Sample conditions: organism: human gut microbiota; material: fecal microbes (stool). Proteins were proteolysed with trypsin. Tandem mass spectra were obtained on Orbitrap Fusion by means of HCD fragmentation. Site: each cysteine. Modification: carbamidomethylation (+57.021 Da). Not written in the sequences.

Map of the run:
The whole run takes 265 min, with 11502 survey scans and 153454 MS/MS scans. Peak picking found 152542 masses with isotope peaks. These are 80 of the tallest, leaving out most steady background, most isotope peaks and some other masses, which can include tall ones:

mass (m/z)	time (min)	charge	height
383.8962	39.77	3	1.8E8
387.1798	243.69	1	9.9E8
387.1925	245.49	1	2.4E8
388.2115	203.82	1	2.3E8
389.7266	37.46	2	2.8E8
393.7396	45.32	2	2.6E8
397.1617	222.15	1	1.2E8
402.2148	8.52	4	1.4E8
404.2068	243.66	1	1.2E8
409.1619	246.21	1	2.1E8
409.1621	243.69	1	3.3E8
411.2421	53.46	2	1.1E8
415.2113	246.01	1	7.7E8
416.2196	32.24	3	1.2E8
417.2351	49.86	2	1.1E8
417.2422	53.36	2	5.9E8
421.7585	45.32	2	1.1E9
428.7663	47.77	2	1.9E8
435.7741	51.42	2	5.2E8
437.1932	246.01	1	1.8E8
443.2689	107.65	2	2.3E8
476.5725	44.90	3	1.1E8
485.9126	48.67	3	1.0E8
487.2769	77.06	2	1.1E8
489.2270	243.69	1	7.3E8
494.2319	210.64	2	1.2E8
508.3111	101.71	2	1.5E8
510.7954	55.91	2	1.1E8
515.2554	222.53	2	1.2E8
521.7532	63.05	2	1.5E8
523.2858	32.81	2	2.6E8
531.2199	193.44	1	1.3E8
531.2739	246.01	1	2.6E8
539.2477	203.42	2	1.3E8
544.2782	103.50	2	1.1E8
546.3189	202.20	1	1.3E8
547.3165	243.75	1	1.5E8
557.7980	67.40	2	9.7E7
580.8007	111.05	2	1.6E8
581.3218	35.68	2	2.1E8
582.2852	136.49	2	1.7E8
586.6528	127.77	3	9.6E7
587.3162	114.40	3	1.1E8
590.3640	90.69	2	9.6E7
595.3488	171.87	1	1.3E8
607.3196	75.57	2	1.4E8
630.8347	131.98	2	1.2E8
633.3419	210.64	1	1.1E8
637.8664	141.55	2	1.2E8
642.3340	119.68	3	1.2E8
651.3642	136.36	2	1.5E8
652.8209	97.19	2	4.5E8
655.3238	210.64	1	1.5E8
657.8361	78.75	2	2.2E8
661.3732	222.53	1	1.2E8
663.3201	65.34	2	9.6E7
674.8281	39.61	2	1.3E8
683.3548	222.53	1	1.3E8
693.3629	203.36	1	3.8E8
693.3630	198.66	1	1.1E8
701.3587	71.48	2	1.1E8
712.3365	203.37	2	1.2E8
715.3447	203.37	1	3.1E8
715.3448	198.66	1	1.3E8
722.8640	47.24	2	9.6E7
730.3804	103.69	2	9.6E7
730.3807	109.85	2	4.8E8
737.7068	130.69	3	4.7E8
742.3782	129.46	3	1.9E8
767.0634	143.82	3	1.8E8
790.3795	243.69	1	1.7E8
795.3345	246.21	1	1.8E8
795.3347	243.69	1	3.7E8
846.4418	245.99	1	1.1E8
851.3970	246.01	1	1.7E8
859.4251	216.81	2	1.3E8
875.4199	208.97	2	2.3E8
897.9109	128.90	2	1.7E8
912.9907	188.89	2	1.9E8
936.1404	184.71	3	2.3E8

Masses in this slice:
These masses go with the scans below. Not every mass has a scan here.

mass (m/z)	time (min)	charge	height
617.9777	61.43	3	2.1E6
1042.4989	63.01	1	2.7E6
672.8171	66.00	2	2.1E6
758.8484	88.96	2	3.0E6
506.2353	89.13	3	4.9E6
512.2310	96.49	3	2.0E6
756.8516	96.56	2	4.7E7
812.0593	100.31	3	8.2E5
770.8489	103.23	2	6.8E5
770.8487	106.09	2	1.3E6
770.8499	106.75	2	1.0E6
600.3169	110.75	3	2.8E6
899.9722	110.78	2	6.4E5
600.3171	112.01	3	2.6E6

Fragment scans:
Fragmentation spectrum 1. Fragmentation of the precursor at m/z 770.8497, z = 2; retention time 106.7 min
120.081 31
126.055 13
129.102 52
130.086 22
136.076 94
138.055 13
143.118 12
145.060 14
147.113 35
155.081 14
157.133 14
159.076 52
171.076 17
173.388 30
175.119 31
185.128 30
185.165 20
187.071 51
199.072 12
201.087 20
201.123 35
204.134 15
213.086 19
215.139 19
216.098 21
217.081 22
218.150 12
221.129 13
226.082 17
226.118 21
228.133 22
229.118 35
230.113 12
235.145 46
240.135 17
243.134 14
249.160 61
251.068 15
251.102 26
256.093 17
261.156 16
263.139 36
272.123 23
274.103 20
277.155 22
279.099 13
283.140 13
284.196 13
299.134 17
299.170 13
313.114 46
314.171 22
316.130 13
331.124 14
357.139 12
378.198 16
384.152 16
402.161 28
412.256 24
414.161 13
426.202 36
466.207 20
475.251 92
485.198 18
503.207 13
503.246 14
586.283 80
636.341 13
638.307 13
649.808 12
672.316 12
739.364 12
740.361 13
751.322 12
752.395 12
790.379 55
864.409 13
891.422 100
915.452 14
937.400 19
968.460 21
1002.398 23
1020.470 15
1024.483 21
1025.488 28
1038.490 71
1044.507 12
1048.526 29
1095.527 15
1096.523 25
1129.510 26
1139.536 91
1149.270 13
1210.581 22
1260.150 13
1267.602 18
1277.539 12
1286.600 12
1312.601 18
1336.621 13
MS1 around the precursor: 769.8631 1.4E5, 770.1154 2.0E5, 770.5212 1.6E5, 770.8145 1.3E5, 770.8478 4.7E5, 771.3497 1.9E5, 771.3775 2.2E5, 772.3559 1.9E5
First choice: DASGATFTWT[+27.9949]PSSGK
Est. probability: 80%
Alternatives: anything else [20%]
Assignments: y_1 +K (147.11); y_2 +G (204.13); y_4 +SS (378.20); y_5 +P (475.25); y_7 +WT[+27.9949] (790.38); y_8 +T (891.42); y_9 +F (1038.49); y_10 +T (1139.54); y_11 +A (1210.58); y_12 +G (1267.60); b_2 +DA (187.07); b_3 +S (274.10); b_4 +G (331.12); b_5 +A (402.16); b_6 +T (503.21); b_8 +FT (751.32); b_9 +W (937.40); y_1-H2O (129.10); y_1-NH3 (130.09); y_6-H2O (586.28); y_9-H2O (1020.47); y_13-H2O (1336.62); b_3-H2O (256.09); b_4-H2O (313.11); b_5-H2O (384.15); b_6-H2O (485.20); a_2 (159.08); internal ASG (216.10); internal GAT (230.11); internal PSS (272.12); imm(F) (120.08)

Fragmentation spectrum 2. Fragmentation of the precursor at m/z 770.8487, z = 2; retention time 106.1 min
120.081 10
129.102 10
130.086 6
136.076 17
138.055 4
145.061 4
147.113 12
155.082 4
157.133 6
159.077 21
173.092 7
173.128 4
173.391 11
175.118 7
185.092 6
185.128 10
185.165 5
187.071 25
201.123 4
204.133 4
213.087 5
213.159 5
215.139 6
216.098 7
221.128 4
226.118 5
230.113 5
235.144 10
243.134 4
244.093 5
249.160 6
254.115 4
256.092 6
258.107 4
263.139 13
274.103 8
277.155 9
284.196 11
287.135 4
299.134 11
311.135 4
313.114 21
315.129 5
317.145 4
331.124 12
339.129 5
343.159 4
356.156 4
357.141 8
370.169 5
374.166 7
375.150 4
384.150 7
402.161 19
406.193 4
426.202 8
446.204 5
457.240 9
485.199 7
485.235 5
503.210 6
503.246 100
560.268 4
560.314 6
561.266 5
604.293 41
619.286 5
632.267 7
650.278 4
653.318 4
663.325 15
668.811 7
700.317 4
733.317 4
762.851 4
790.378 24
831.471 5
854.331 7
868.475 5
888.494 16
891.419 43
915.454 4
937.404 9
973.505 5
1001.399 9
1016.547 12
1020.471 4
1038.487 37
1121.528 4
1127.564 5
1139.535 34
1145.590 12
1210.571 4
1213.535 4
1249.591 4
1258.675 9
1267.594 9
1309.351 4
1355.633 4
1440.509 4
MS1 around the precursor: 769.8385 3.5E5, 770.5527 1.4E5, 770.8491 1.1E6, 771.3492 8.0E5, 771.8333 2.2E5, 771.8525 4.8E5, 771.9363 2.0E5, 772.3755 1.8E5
First choice: DASGATFTWTPS[+27.9949]SGK
Est. probability: 45%
Alternatives: DASGATFTWTPSS[+27.9949]GK [45%]
Assignments under the best match: y_1 +K (147.11); y_2 +G (204.13); y_4 +S[+27.9949]S (406.19); y_5 +P (503.25); y_6 +T (604.29); y_7 +W (790.38); y_8 +T (891.42); y_9 +F (1038.49); y_10 +T (1139.54); y_11 +A (1210.57); y_12 +G (1267.59); b_2 +DA (187.07); b_3 +S (274.10); b_4 +G (331.12); b_5 +A (402.16); b_6 +T (503.21); b_7 +F (650.28); b_9 +TW (937.40); y_1-H2O (129.10); y_1-NH3 (130.09); y_5-H2O (485.24); y_9-H2O (1020.47); y_10-H2O (1121.53); y_10-H2O^2+ (561.27); y_12-H2O (1249.59); y_13-H2O^2+ (668.81); b_3-H2O (256.09); b_4-H2O (313.11); b_5-H2O (384.15); b_6-H2O (485.20); b_7-H2O (632.27); b_8-H2O (733.32); a_2 (159.08); a_5 (374.17); internal SG (145.06); internal AT-H2O (155.08); internal AT (173.09); internal PS[+27.9949]-CO (185.09); internal PS[+27.9949] (213.09); internal ASG (216.10); internal GAT (230.11); internal ASGA (287.14); internal SGAT (317.15); internal PS[+27.9949]SG (357.14); imm(F) (120.08)

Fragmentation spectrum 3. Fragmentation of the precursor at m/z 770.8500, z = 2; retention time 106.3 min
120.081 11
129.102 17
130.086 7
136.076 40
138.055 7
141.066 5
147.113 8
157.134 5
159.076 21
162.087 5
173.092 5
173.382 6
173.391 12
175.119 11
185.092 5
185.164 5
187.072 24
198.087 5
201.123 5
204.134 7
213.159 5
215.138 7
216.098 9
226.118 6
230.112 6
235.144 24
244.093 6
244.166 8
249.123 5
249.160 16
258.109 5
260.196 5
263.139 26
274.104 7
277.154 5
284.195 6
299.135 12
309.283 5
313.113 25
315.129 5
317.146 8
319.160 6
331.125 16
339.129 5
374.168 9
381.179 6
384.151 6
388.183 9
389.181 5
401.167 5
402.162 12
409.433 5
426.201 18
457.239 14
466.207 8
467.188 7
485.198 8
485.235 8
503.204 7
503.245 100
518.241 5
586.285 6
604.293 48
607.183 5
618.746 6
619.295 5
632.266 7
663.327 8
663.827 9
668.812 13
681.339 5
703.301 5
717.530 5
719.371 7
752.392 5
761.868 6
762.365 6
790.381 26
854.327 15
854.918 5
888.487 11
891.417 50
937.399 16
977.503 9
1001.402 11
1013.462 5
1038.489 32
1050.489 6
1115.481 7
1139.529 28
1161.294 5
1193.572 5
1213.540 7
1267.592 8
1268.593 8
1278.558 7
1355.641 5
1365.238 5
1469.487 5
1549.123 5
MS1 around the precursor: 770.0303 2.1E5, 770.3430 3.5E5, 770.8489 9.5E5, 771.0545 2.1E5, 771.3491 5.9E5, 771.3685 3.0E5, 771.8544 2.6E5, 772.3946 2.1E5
First choice: DASGATFTWTPSS[+27.9949]GK
Est. probability: 80%
Alternatives: DASGATFTWTPS[+27.9949]SGK [10%]
Assignments under the best match: y_1 +K (147.11); y_2 +G (204.13); y_3 +S[+27.9949] (319.16); y_5 +PS (503.25); y_6 +T (604.29); y_7 +W (790.38); y_8 +T (891.42); y_9 +F (1038.49); y_10 +T (1139.53); y_12 +GA (1267.59); b_2 +DA (187.07); b_3 +S (274.10); b_4 +G (331.13); b_5 +A (402.16); b_6 +T (503.20); b_9 +FTW (937.40); y_1-H2O (129.10); y_1-NH3 (130.09); y_4-H2O (388.18); y_5-H2O (485.24); y_6-H2O (586.29); y_13-H2O^2+ (668.81); b_4-H2O (313.11); b_5-H2O (384.15); b_6-H2O (485.20); b_7-H2O (632.27); a_2 (159.08); a_5 (374.17); internal AT (173.09); internal PS (185.09); internal ASG-H2O (198.09); internal ASG (216.10); internal GAT (230.11); internal TF (249.12); internal SGAT (317.15); internal TWT (389.18); internal TPSS[+27.9949] (401.17); imm(F) (120.08); y_12 isotope (1268.59)

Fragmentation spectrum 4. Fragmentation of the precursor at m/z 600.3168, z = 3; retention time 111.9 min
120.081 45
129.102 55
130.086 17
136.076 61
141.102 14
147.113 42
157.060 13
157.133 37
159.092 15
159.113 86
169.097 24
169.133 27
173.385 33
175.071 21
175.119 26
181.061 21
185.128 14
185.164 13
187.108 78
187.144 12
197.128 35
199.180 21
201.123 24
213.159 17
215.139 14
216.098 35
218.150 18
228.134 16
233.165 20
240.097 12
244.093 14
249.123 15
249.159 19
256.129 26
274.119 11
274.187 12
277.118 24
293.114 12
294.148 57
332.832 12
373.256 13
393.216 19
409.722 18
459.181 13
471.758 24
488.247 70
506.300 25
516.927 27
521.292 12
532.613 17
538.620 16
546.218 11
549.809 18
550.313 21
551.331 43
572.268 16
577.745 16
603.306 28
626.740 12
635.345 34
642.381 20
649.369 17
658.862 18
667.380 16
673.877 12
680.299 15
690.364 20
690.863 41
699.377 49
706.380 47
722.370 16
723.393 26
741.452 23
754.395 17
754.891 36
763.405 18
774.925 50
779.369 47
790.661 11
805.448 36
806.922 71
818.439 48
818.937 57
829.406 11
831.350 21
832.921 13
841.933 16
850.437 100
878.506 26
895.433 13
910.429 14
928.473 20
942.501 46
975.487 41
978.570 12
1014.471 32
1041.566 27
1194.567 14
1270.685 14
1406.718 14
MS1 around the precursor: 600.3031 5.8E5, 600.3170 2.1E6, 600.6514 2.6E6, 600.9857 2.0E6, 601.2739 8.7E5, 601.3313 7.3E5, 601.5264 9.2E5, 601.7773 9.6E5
First choice: VSSQQDIVHVAELVM[+15.9949]K
Est. probability: 99%
Alternatives: none
Assignments: y_1 +K (147.11); y_2 +M[+15.9949] (294.15); y_3 +V (393.22); y_4 +L (506.30); y_5 +E (635.35); y_6 +A (706.38); y_7 +V (805.45); y_8 +H (942.50); y_8^2+ (471.76); y_9 +V (1041.57); y_9^2+ (521.29); y_12^2+ +QDI (699.38); y_13^2+ +Q (763.41); y_14^2+ +S (806.92); y_15^2+ +S (850.44); b_2 +VS (187.11); b_13 (1406.72); y_1-H2O (129.10); y_1-NH3 (130.09); y_2-NH3 (277.12); y_6-CH4SO (642.38); y_7-CH4SO (741.45); y_8-CH4SO (878.51); y_12-CH4SO^2+ (667.38); y_12-H2O^2+ (690.36); y_12-NH3^2+ (690.86); y_13-H2O^2+ (754.40); y_13-NH3^2+ (754.89); y_14-CH4SO^2+ (774.93); y_15-CH4SO^2+ (818.44); b_2-H2O (169.10); b_3-H2O (256.13); a_2 (159.11); internal SQQD (459.18); y_15-CH4SO^2+ isotope (818.94)

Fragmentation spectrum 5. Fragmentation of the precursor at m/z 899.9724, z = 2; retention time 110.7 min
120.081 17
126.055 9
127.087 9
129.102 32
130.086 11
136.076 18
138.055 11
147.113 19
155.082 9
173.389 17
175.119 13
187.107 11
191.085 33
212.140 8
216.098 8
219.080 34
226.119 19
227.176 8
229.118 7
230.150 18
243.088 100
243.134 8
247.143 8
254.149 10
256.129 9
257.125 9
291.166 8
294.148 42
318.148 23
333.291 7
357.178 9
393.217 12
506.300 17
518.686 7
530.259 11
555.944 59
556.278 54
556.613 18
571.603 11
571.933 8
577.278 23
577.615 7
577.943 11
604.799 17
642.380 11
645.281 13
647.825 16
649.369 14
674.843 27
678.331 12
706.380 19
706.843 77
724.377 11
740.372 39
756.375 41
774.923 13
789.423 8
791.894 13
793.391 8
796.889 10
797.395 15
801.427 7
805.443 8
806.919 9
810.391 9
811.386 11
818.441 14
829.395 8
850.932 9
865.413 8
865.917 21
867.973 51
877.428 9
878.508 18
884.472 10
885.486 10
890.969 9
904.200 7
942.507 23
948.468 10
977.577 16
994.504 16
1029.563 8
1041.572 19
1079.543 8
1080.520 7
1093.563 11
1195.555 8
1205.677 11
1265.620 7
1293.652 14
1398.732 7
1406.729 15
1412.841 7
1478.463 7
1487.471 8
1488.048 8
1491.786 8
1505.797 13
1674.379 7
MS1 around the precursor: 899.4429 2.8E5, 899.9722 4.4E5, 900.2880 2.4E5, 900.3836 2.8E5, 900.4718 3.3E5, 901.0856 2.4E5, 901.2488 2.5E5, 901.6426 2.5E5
Same neutral mass as scan 4, in a different charge state. The peaks in common include that scan's y_2, y_3, y_4, y_6, y_7, y_8, y_9 and y_14^2+.
First choice: VSSQQDIVHVAELVM[+15.9949]K
Est. probability: 99%
Alternatives: none
Assignments: y_1 +K (147.11); y_2 +M[+15.9949] (294.15); y_3 +V (393.22); y_4 +L (506.30); y_6 +AE (706.38); y_7 +V (805.44); y_8 +H (942.51); y_9 +V (1041.57); y_14^2+ (806.92); b_2 +VS (187.11); b_5 +SQQ (530.26); b_6 +D (645.28); b_9 +IVH (994.50); b_10 +V (1093.56); b_12 +AE (1293.65); b_13 +L (1406.73); b_14 +V (1505.80); y_1-H2O (129.10); y_1-NH3 (130.09); y_2-CH4SO (230.15); y_6-CH4SO (642.38); y_8-CH4SO (878.51); y_9-CH4SO (977.58); y_14-CH4SO^2+ (774.92); b_3-H2O (256.13); precursor-CH4SO^2+ (867.97); precursor-H2O^2+ (890.97); internal QDI (357.18)

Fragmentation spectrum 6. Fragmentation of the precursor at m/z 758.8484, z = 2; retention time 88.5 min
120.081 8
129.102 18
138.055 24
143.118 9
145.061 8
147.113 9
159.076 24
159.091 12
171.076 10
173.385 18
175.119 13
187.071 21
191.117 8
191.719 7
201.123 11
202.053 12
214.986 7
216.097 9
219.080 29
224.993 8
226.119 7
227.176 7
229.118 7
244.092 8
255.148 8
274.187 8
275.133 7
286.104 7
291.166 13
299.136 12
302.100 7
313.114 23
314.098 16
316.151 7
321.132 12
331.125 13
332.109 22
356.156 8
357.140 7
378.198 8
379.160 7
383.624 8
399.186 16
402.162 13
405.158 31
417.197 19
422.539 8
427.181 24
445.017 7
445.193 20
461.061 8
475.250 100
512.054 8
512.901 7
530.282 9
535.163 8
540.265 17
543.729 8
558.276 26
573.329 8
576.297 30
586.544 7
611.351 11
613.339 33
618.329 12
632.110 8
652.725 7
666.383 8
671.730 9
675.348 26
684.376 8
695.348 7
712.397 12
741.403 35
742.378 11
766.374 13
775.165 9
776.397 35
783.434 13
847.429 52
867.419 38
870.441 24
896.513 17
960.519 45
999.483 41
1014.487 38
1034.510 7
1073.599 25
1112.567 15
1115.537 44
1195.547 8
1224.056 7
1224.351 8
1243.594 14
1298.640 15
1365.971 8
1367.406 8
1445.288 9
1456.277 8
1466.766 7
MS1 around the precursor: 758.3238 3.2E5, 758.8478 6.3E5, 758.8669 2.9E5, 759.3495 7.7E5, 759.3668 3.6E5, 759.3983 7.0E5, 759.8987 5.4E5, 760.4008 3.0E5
First choice: DASGATFTW[+3.9949]TPSSGK
Est. probability: 90%
Alternatives: none
Assignments: y_1 +K (147.11); y_3 +SG (291.17); y_4 +S (378.20); y_5 +P (475.25); y_6 +T (576.30); y_7 +W[+3.9949] (766.37); y_8 +T (867.42); y_9 +F (1014.49); y_10 +T (1115.54); y_10^2+ (558.28); y_12 +GA (1243.59); b_2 +DA (187.07); b_4 +SG (331.13); b_5 +A (402.16); y_1-H2O (129.10); b_4-H2O (313.11); a_2 (159.08); internal ASG (216.10); imm(F) (120.08); imm(W) (159.09)

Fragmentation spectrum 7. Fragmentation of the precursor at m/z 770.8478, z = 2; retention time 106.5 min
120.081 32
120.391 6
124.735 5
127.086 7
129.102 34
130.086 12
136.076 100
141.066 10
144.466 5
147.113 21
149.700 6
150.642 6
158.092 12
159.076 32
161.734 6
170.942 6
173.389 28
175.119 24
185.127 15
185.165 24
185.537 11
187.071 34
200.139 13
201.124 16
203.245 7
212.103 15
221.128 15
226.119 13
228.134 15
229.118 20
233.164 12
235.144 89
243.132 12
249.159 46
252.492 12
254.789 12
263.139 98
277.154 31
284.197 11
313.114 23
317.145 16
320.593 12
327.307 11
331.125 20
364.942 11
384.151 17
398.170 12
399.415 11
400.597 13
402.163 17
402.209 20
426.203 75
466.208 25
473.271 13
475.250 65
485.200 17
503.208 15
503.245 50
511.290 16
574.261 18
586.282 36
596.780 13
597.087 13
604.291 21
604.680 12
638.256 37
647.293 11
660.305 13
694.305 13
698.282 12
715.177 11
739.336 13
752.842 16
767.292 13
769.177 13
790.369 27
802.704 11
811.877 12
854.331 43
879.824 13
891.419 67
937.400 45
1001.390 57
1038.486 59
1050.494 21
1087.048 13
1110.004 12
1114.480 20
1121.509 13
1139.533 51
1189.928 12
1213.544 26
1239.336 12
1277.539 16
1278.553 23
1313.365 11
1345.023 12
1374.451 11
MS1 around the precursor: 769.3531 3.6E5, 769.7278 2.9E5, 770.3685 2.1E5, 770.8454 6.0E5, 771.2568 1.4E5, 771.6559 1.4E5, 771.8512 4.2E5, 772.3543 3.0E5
First choice: DASGATFTWTPSS[+27.9949]GK
Est. probability: 35%
Alternatives: DASGATFTWTPS[+27.9949]SGK [35%]; DASGATFTWT[+27.9949]PSSGK [20%]
Assignments under the best match: y_1 +K (147.11); y_5 (503.25); y_6 +T (604.29); y_7 +W (790.37); y_8 +T (891.42); y_9 +F (1038.49); y_10 +T (1139.53); b_2 +DA (187.07); b_4 +SG (331.13); b_5 +A (402.16); b_6 +T (503.21); b_9 +FTW (937.40); y_1-H2O (129.10); y_1-NH3 (130.09); y_6-H2O (586.28); y_11-H2O^2+ (596.78); b_4-H2O (313.11); b_5-H2O (384.15); b_6-H2O (485.20); a_2 (159.08); internal SGAT (317.15); imm(F) (120.08)

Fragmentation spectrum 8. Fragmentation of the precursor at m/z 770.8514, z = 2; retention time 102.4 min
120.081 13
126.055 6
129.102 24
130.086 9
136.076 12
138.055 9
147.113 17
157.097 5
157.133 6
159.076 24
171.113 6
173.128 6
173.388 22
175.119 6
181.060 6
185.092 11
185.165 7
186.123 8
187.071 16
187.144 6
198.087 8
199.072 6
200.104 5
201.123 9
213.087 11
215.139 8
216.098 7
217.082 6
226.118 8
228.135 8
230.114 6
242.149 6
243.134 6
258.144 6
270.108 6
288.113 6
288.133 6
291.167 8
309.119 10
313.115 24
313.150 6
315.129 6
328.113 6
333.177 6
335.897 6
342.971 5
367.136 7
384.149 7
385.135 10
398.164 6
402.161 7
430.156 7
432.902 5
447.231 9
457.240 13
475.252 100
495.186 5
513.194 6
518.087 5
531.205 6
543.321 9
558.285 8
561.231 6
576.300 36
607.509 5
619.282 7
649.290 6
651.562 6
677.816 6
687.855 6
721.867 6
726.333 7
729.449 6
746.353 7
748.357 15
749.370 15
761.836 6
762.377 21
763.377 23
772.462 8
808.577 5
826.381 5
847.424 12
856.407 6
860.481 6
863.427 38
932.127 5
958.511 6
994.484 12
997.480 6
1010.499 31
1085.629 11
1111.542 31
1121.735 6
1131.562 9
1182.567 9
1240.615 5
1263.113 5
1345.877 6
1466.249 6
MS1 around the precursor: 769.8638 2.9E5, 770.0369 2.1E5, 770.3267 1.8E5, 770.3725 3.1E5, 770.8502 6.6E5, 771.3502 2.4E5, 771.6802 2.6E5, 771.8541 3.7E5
First choice: DAS[+27.9949]GATFTWTPSSGK
Est. probability: 40%
Alternatives: DASGAT[+27.9949]FTWTPSSGK [35%]; anything else [25%]
Assignments under the best match: y_1 +K (147.11); y_3 +SG (291.17); y_5 +PS (475.25); y_6 +T (576.30); y_7 +W (762.38); y_8 +T (863.43); y_9 +F (1010.50); y_10 +T (1111.54); y_13^2+ +S[+27.9949]GA (677.82); b_2 +DA (187.07); b_5 +S[+27.9949]GA (430.16); b_6 +T (531.21); y_1-H2O (129.10); y_1-NH3 (130.09); y_2-H2O (186.12); y_5-H2O (457.24); y_6-H2O (558.29); b_6-H2O (513.19); a_2 (159.08); a_5 (402.16); internal GAT (230.11); internal AS[+27.9949]GA (315.13); imm(F) (120.08)

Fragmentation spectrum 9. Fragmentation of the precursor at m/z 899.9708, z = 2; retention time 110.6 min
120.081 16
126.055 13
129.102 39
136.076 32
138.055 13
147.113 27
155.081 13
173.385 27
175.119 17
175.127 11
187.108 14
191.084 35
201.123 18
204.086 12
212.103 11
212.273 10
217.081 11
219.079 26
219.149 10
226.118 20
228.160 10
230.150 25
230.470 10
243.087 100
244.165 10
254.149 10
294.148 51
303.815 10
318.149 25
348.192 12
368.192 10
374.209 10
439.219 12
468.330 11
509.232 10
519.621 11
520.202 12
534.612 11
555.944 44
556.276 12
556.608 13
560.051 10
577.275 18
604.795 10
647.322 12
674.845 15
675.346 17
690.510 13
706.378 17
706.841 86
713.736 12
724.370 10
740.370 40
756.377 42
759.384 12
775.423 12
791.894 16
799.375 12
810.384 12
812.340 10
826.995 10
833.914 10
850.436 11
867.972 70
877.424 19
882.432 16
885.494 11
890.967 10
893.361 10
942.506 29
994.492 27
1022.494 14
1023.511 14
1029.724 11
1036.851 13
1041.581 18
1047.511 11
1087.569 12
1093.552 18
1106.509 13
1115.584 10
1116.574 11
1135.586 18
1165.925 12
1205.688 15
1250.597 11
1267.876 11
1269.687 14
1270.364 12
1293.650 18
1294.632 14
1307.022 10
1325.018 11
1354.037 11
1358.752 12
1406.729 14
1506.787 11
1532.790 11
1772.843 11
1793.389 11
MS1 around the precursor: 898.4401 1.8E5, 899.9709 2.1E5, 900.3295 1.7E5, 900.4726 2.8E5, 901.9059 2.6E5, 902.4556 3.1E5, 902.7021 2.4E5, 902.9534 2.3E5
The same neutral mass as scan 4, in a different charge state. Shared peaks include scan 4's b_2, b_13, y_1, y_2, y_6, y_8, y_9 and y_15^2+.
First choice: VSSQQDIVHVAELVM[+15.9949]K
Est. probability: 99%
Alternatives: none
Assignments: y_1 +K (147.11); y_2 +M[+15.9949] (294.15); y_6 (706.38); y_8 +HV (942.51); y_9 +V (1041.58); y_11 +DI (1269.69); y_15^2+ (850.44); b_2 +VS (187.11); b_9 (994.49); b_10 +V (1093.55); b_12 +AE (1293.65); b_12^2+ (647.32); b_13 +L (1406.73); y_1-H2O (129.10); y_2-CH4SO (230.15); y_11-CH4SO (1205.69); precursor-CH4SO^2+ (867.97); precursor-H2O^2+ (890.97)

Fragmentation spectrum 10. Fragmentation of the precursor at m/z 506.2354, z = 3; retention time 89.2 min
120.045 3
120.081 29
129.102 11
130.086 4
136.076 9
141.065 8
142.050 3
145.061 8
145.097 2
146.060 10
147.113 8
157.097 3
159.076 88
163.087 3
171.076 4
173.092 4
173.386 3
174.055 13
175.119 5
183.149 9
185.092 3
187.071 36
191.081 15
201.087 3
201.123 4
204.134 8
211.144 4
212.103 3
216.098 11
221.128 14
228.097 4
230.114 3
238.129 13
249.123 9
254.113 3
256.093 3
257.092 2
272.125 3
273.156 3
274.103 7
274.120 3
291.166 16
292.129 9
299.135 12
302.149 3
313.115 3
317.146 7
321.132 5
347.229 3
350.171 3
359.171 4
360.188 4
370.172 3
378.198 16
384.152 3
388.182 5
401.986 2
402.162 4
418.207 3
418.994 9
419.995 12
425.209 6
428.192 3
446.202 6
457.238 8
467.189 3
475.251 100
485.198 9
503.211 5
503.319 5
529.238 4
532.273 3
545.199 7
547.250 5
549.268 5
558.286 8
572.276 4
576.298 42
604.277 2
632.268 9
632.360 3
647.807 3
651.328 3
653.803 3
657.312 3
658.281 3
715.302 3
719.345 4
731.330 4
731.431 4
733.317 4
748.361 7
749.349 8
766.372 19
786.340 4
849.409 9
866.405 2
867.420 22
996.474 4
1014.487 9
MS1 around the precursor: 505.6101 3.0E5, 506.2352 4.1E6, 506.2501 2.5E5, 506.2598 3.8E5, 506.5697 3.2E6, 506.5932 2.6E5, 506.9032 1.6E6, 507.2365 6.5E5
Same neutral mass as scan 6, in a different charge state. The peaks in common include scan 6's y_1, y_3, y_4, y_5, y_6, y_7, y_8 and y_9.
First choice: DASGATFTW[+3.9949]TPSSGK
Est. probability: 90%
Alternatives: none
Assignments: y_1 +K (147.11); y_2 +G (204.13); y_3 +S (291.17); y_4 +S (378.20); y_5 +P (475.25); y_5^2+ (238.13); y_6 +T (576.30); y_7 +W[+3.9949] (766.37); y_8 +T (867.42); y_9 +F (1014.49); b_2 +DA (187.07); b_3 +S (274.10); b_5 +GA (402.16); b_6 +T (503.21); y_1-H2O (129.10); y_1-NH3 (130.09); y_3-H2O (273.16); y_4-H2O (360.19); y_5-H2O (457.24); y_6-H2O (558.29); y_7-H2O (748.36); y_7-NH3 (749.35); y_8-H2O (849.41); y_8-H2O^2+ (425.21); y_9-H2O (996.47); y_10-H2O^2+ (549.27); b_3-H2O (256.09); b_4-H2O (313.12); b_5-H2O (384.15); b_6-H2O (485.20); b_7-H2O (632.27); b_8-H2O (733.32); a_2 (159.08); internal SG (145.06); internal AT-CO (145.10); internal PS-CO (157.10); internal AT (173.09); internal PS (185.09); internal GAT-H2O (212.10); internal ASG (216.10); internal TF-CO (221.13); internal GAT (230.11); internal TF (249.12); internal PSS-H2O (254.11); internal PSS (272.13); internal TW[+3.9949]-H2O (274.12); internal TW[+3.9949] (292.13); internal SGAT (317.15); internal TFT (350.17); imm(F) (120.08)

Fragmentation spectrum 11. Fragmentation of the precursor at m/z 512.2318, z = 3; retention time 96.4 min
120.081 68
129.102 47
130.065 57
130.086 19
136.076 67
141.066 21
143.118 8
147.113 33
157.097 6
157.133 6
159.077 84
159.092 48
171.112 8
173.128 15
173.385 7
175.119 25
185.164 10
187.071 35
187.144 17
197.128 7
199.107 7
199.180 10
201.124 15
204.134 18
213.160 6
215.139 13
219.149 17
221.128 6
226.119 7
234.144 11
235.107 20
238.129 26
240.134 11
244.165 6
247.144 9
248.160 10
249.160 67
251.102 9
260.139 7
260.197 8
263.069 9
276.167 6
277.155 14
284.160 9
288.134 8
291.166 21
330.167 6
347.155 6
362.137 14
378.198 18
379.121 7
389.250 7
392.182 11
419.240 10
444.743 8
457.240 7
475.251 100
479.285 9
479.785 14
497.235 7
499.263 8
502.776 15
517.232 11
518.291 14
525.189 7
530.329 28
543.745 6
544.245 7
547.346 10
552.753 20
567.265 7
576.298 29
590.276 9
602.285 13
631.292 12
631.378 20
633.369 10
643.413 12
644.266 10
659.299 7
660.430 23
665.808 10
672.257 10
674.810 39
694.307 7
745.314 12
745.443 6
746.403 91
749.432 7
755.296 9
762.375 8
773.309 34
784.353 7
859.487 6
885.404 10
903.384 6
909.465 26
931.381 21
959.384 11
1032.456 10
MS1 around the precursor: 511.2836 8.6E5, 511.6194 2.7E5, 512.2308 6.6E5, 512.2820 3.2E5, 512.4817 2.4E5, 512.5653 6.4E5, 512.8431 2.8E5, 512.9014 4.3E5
First choice: no peptide assigned

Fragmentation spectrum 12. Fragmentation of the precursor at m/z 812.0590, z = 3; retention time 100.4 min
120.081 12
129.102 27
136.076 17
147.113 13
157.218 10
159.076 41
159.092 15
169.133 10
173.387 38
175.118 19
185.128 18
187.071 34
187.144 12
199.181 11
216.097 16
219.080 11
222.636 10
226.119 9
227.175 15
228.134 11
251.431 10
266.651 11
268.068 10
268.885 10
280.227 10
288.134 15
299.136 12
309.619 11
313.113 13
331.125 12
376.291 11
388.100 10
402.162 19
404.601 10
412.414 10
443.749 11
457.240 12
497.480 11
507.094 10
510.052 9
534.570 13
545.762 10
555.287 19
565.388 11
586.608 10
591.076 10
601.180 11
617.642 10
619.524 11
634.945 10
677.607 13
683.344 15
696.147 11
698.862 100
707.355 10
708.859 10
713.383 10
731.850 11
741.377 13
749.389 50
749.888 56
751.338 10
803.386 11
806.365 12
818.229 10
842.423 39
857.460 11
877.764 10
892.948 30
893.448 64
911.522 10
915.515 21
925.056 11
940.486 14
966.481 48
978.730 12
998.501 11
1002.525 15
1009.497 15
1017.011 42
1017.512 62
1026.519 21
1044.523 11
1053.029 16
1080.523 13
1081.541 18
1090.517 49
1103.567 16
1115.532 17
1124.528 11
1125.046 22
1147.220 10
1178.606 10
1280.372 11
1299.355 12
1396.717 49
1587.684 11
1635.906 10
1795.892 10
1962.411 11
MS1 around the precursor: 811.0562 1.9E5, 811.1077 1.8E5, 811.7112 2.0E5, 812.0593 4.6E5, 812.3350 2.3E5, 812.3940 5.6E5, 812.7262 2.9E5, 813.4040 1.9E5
Against scan 6, this peptide measures about 917.47 Da heavier. Recurring here: that scan's b_2, b_4 and b_5. Shifted by that mass, divided by the ion's charge: scan 6's y_10^2+ to 1017.01 (y_19^2+ here).
First choice: DASGATFTWTPSSGKSAVQGPPER
Est. probability: 99%
Alternatives: none
Assignments: y_1 +R (175.12); y_5 (555.29); y_6 +Q (683.34); y_9 +SAV (940.49); y_14 (1396.72); y_14^2+ (698.86); y_15^2+ +T (749.39); y_16^2+ +W (842.42); y_17^2+ +T (892.95); y_18^2+ +F (966.48); y_19^2+ +T (1017.01); b_2 +DA (187.07); b_4 +SG (331.13); b_5 +A (402.16); y_22-H2O^2+ (1115.53); b_4-H2O (313.11); a_2 (159.08); internal ASG (216.10); internal PSSGK (457.24); imm(F) (120.08); imm(W) (159.09); y_15^2+ isotope (749.89); y_19^2+ isotope (1017.51)

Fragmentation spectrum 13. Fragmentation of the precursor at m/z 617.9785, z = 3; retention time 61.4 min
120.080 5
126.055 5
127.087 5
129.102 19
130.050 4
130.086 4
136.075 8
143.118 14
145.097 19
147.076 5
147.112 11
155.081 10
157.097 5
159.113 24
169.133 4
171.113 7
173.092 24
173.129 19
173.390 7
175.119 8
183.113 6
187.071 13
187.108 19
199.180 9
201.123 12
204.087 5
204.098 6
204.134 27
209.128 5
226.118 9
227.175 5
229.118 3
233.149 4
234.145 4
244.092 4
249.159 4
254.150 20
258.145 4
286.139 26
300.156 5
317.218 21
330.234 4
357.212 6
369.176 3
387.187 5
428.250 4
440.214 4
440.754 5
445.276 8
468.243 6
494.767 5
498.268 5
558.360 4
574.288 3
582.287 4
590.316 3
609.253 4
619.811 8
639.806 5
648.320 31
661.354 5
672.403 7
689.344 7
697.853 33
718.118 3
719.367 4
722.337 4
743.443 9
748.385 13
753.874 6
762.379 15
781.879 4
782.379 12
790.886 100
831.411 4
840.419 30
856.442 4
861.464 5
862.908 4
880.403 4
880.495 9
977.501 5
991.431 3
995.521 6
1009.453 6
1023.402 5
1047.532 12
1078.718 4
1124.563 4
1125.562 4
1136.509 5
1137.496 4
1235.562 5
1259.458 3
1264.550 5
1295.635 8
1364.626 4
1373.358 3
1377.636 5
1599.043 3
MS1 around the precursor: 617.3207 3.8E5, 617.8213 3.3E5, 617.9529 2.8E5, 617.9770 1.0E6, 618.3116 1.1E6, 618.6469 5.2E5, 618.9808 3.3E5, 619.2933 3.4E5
First choice: ATVGEVGNEDHANIQLGK
Est. probability: 99%
Alternatives: none
Assignments: y_1 +K (147.11); y_2 +G (204.13); y_3 +L (317.22); y_3^2+ (159.11); y_4 +Q (445.28); y_5 +I (558.36); y_6 +N (672.40); y_7 +A (743.44); y_8 +H (880.50); y_8^2+ (440.75); y_9 +D (995.52); y_9^2+ (498.27); y_10 +E (1124.56); y_11^2+ +N (619.81); y_12 +G (1295.64); y_12^2+ (648.32); y_13^2+ +V (697.85); y_14^2+ +E (762.38); y_15^2+ +G (790.89); y_16^2+ +V (840.42); b_2 +AT (173.09); y_1-H2O (129.10); y_1-NH3 (130.09); y_2-NH3 (187.11); y_4-NH3 (428.25); y_12-NH3^2+ (639.81); y_13-NH3^2+ (689.34); y_15-H2O^2+ (781.88); y_15-NH3^2+ (782.38); y_16-H2O^2+ (831.41); b_2-H2O (155.08); b_3-H2O (254.15); b_5-H2O (440.21); a_2 (145.10); internal LG-CO (143.12); internal VG (157.10); internal LG (171.11); internal TV-CO (173.13); internal TV-H2O (183.11); internal GE (187.07); internal TV (201.12); internal EV (229.12); internal NE (244.09); internal TVG (258.15); internal VGE (286.14); internal TVGE (387.19); y_10 isotope (1125.56)

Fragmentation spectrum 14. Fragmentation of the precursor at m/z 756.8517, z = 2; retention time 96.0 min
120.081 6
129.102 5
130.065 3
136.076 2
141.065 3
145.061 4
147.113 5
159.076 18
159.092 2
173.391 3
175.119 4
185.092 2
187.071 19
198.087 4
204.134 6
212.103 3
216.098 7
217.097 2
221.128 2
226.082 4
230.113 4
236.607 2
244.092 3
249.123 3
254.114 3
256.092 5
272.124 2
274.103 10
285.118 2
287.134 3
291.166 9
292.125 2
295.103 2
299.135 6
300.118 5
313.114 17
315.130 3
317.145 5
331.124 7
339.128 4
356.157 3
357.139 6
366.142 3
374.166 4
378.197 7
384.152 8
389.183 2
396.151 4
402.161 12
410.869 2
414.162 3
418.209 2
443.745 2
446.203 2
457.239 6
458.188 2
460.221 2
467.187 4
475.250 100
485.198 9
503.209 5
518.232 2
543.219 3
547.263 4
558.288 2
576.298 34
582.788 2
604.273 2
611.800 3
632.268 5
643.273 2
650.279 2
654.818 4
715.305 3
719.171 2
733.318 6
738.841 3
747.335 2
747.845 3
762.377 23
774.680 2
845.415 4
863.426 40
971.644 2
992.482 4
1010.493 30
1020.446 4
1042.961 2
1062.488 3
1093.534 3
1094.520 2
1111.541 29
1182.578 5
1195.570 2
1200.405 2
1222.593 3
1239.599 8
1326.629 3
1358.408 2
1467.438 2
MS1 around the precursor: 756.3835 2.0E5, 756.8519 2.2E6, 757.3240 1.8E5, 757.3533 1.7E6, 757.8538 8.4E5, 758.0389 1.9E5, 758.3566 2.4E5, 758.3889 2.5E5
Compared with scan 6, this peptide measures about 3.99 Da lighter. The peaks in common include scan 6's b_2, b_4, b_5, y_1, y_3, y_4, y_5 and y_6. Shifted by that mass: scan 6's y_7 to 762.38, y_8 to 863.43, y_9 to 1010.49, y_10 to 1111.54, y_12 to 1239.60.
First choice: DASGATFTWTPSSGK
Est. probability: 99%
Alternatives: none
Assignments: y_1 +K (147.11); y_2 +G (204.13); y_3 +S (291.17); y_4 +S (378.20); y_5 +P (475.25); y_6 +T (576.30); y_7 +W (762.38); y_8 +T (863.43); y_9 +F (1010.49); y_10 +T (1111.54); y_11 +A (1182.58); y_12 +G (1239.60); y_13 +S (1326.63); b_2 +DA (187.07); b_3 +S (274.10); b_4 +G (331.12); b_5 +A (402.16); b_6 +T (503.21); b_7 +F (650.28); y_1-H2O (129.10); y_5-H2O (457.24); y_6-H2O (558.29); y_8-H2O (845.42); y_9-H2O (992.48); y_10-H2O (1093.53); y_10-NH3 (1094.52); y_11-H2O^2+ (582.79); y_13-H2O^2+ (654.82); b_3-H2O (256.09); b_4-H2O (313.11); b_5-H2O (384.15); b_6-H2O (485.20); b_7-H2O (632.27); b_8-H2O (733.32); b_10-H2O (1020.45); a_2 (159.08); a_5 (374.17); precursor-H2O^2+ (747.85); internal SG (145.06); internal PS (185.09); internal ASG-H2O (198.09); internal GAT-H2O (212.10); internal ASG (216.10); internal TF-CO (221.13); internal GAT (230.11); internal TF (249.12); internal PSS-H2O (254.11); internal PSS (272.12); internal ASGA (287.13); internal SGAT (317.15); internal TWT (389.18); imm(F) (120.08); imm(W) (159.09)

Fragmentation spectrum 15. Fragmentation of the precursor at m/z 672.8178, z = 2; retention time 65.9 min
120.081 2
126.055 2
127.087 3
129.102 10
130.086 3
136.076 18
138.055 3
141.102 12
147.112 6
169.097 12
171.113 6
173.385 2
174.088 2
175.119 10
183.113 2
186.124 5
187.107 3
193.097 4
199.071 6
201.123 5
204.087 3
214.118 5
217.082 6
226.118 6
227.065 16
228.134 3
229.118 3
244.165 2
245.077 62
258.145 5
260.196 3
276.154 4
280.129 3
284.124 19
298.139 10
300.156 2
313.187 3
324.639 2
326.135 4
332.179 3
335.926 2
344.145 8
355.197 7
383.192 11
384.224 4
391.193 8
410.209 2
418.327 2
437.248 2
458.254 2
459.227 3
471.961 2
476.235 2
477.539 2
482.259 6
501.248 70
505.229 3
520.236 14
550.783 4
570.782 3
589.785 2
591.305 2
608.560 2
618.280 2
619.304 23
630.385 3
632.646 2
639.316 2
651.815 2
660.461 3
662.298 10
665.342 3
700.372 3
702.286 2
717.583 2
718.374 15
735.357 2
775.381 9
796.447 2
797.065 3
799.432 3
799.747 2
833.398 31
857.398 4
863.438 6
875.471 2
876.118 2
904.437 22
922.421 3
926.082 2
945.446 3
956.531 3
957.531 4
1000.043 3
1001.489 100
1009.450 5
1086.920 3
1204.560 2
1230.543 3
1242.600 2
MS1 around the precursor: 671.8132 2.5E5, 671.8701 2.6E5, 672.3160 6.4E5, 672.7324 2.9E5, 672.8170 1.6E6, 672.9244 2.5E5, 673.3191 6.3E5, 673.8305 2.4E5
First choice: EDVPADVVESER
Est. probability: 99%
Alternatives: none
Assignments: y_1 +R (175.12); y_3 +SE (391.19); y_4 +E (520.24); y_5 +V (619.30); y_6 +V (718.37); y_7 +D (833.40); y_8 +A (904.44); y_9 +P (1001.49); y_9^2+ (501.25); y_10^2+ +V (550.78); b_2 +ED (245.08); b_3 +V (344.15); b_2-H2O (227.07); b_3-H2O (326.14); a_2 (217.08); internal PA-CO (141.10); internal PA (169.10); internal VE-CO (201.12); internal VE (229.12); internal PAD (284.12); internal DVPA (383.19); internal PADVV (482.26)

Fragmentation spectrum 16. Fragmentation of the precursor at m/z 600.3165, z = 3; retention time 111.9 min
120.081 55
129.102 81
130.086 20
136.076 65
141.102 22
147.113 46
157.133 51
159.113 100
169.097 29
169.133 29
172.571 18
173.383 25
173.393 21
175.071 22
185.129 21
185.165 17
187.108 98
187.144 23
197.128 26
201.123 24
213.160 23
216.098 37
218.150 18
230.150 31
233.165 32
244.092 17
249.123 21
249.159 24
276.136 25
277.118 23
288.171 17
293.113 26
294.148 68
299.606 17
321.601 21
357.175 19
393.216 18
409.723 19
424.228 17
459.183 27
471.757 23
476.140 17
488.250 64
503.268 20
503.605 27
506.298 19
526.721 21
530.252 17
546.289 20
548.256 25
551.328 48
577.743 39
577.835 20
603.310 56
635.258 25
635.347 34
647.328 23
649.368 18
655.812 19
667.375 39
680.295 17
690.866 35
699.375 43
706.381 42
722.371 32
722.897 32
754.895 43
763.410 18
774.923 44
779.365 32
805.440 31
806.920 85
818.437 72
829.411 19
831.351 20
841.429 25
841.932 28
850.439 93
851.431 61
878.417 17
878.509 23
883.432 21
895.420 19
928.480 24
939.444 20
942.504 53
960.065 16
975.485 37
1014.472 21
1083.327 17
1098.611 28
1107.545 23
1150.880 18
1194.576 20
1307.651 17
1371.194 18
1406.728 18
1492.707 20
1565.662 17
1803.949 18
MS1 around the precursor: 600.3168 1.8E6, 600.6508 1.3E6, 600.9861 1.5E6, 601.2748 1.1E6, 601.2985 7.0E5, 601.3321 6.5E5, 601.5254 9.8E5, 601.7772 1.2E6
The same neutral mass as scan 9, at another charge. Recurring here: that scan's b_2, b_12^2+, b_13, y_1, y_2, y_6, y_8 and y_15^2+.
First choice: VSSQQDIVHVAELVM[+15.9949]K
Est. probability: 99%
Alternatives: none
Assignments: y_1 +K (147.11); y_2 +M[+15.9949] (294.15); y_3 +V (393.22); y_4 +L (506.30); y_5 +E (635.35); y_6 +A (706.38); y_7 +V (805.44); y_8 +H (942.50); y_8^2+ (471.76); y_10^2+ +IV (577.84); y_12^2+ +QD (699.38); y_13^2+ +Q (763.41); y_14^2+ +S (806.92); y_15^2+ +S (850.44); b_2 +VS (187.11); b_5 +SQQ (530.25); b_12^2+ (647.33); b_13 +L (1406.73); y_1-H2O (129.10); y_1-NH3 (130.09); y_2-CH4SO (230.15); y_2-H2O (276.14); y_2-NH3 (277.12); y_8-CH4SO (878.51); y_12-CH4SO^2+ (667.38); y_12-NH3^2+ (690.87); y_13-NH3^2+ (754.90); y_14-CH4SO^2+ (774.92); y_15-CH4SO^2+ (818.44); y_15-H2O^2+ (841.43); y_15-NH3^2+ (841.93); b_2-H2O (169.10); a_2 (159.11); internal QDI (357.18); internal SQQD (459.18)

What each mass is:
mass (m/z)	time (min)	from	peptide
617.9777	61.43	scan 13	ATVGEVGNEDHANIQLGK
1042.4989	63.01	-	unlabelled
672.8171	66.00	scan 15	EDVPADVVESER
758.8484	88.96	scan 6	DASGATFTW[+3.9949]TPSSGK
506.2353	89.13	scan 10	DASGATFTW[+3.9949]TPSSGK
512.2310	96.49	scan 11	unlabelled
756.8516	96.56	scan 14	DASGATFTWTPSSGK
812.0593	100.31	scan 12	DASGATFTWTPSSGKSAVQGPPER
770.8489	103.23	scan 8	DAS[+27.9949]GATFTWTPSSGK (only a guess)
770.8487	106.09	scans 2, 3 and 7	DASGATFTWTPSS[+27.9949]GK (site uncertain)
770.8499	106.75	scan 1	DASGATFTWT[+27.9949]PSSGK (uncertain)
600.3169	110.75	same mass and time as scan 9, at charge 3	VSSQQDIVHVAELVM[+15.9949]K
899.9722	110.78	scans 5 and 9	VSSQQDIVHVAELVM[+15.9949]K
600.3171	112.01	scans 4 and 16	VSSQQDIVHVAELVM[+15.9949]K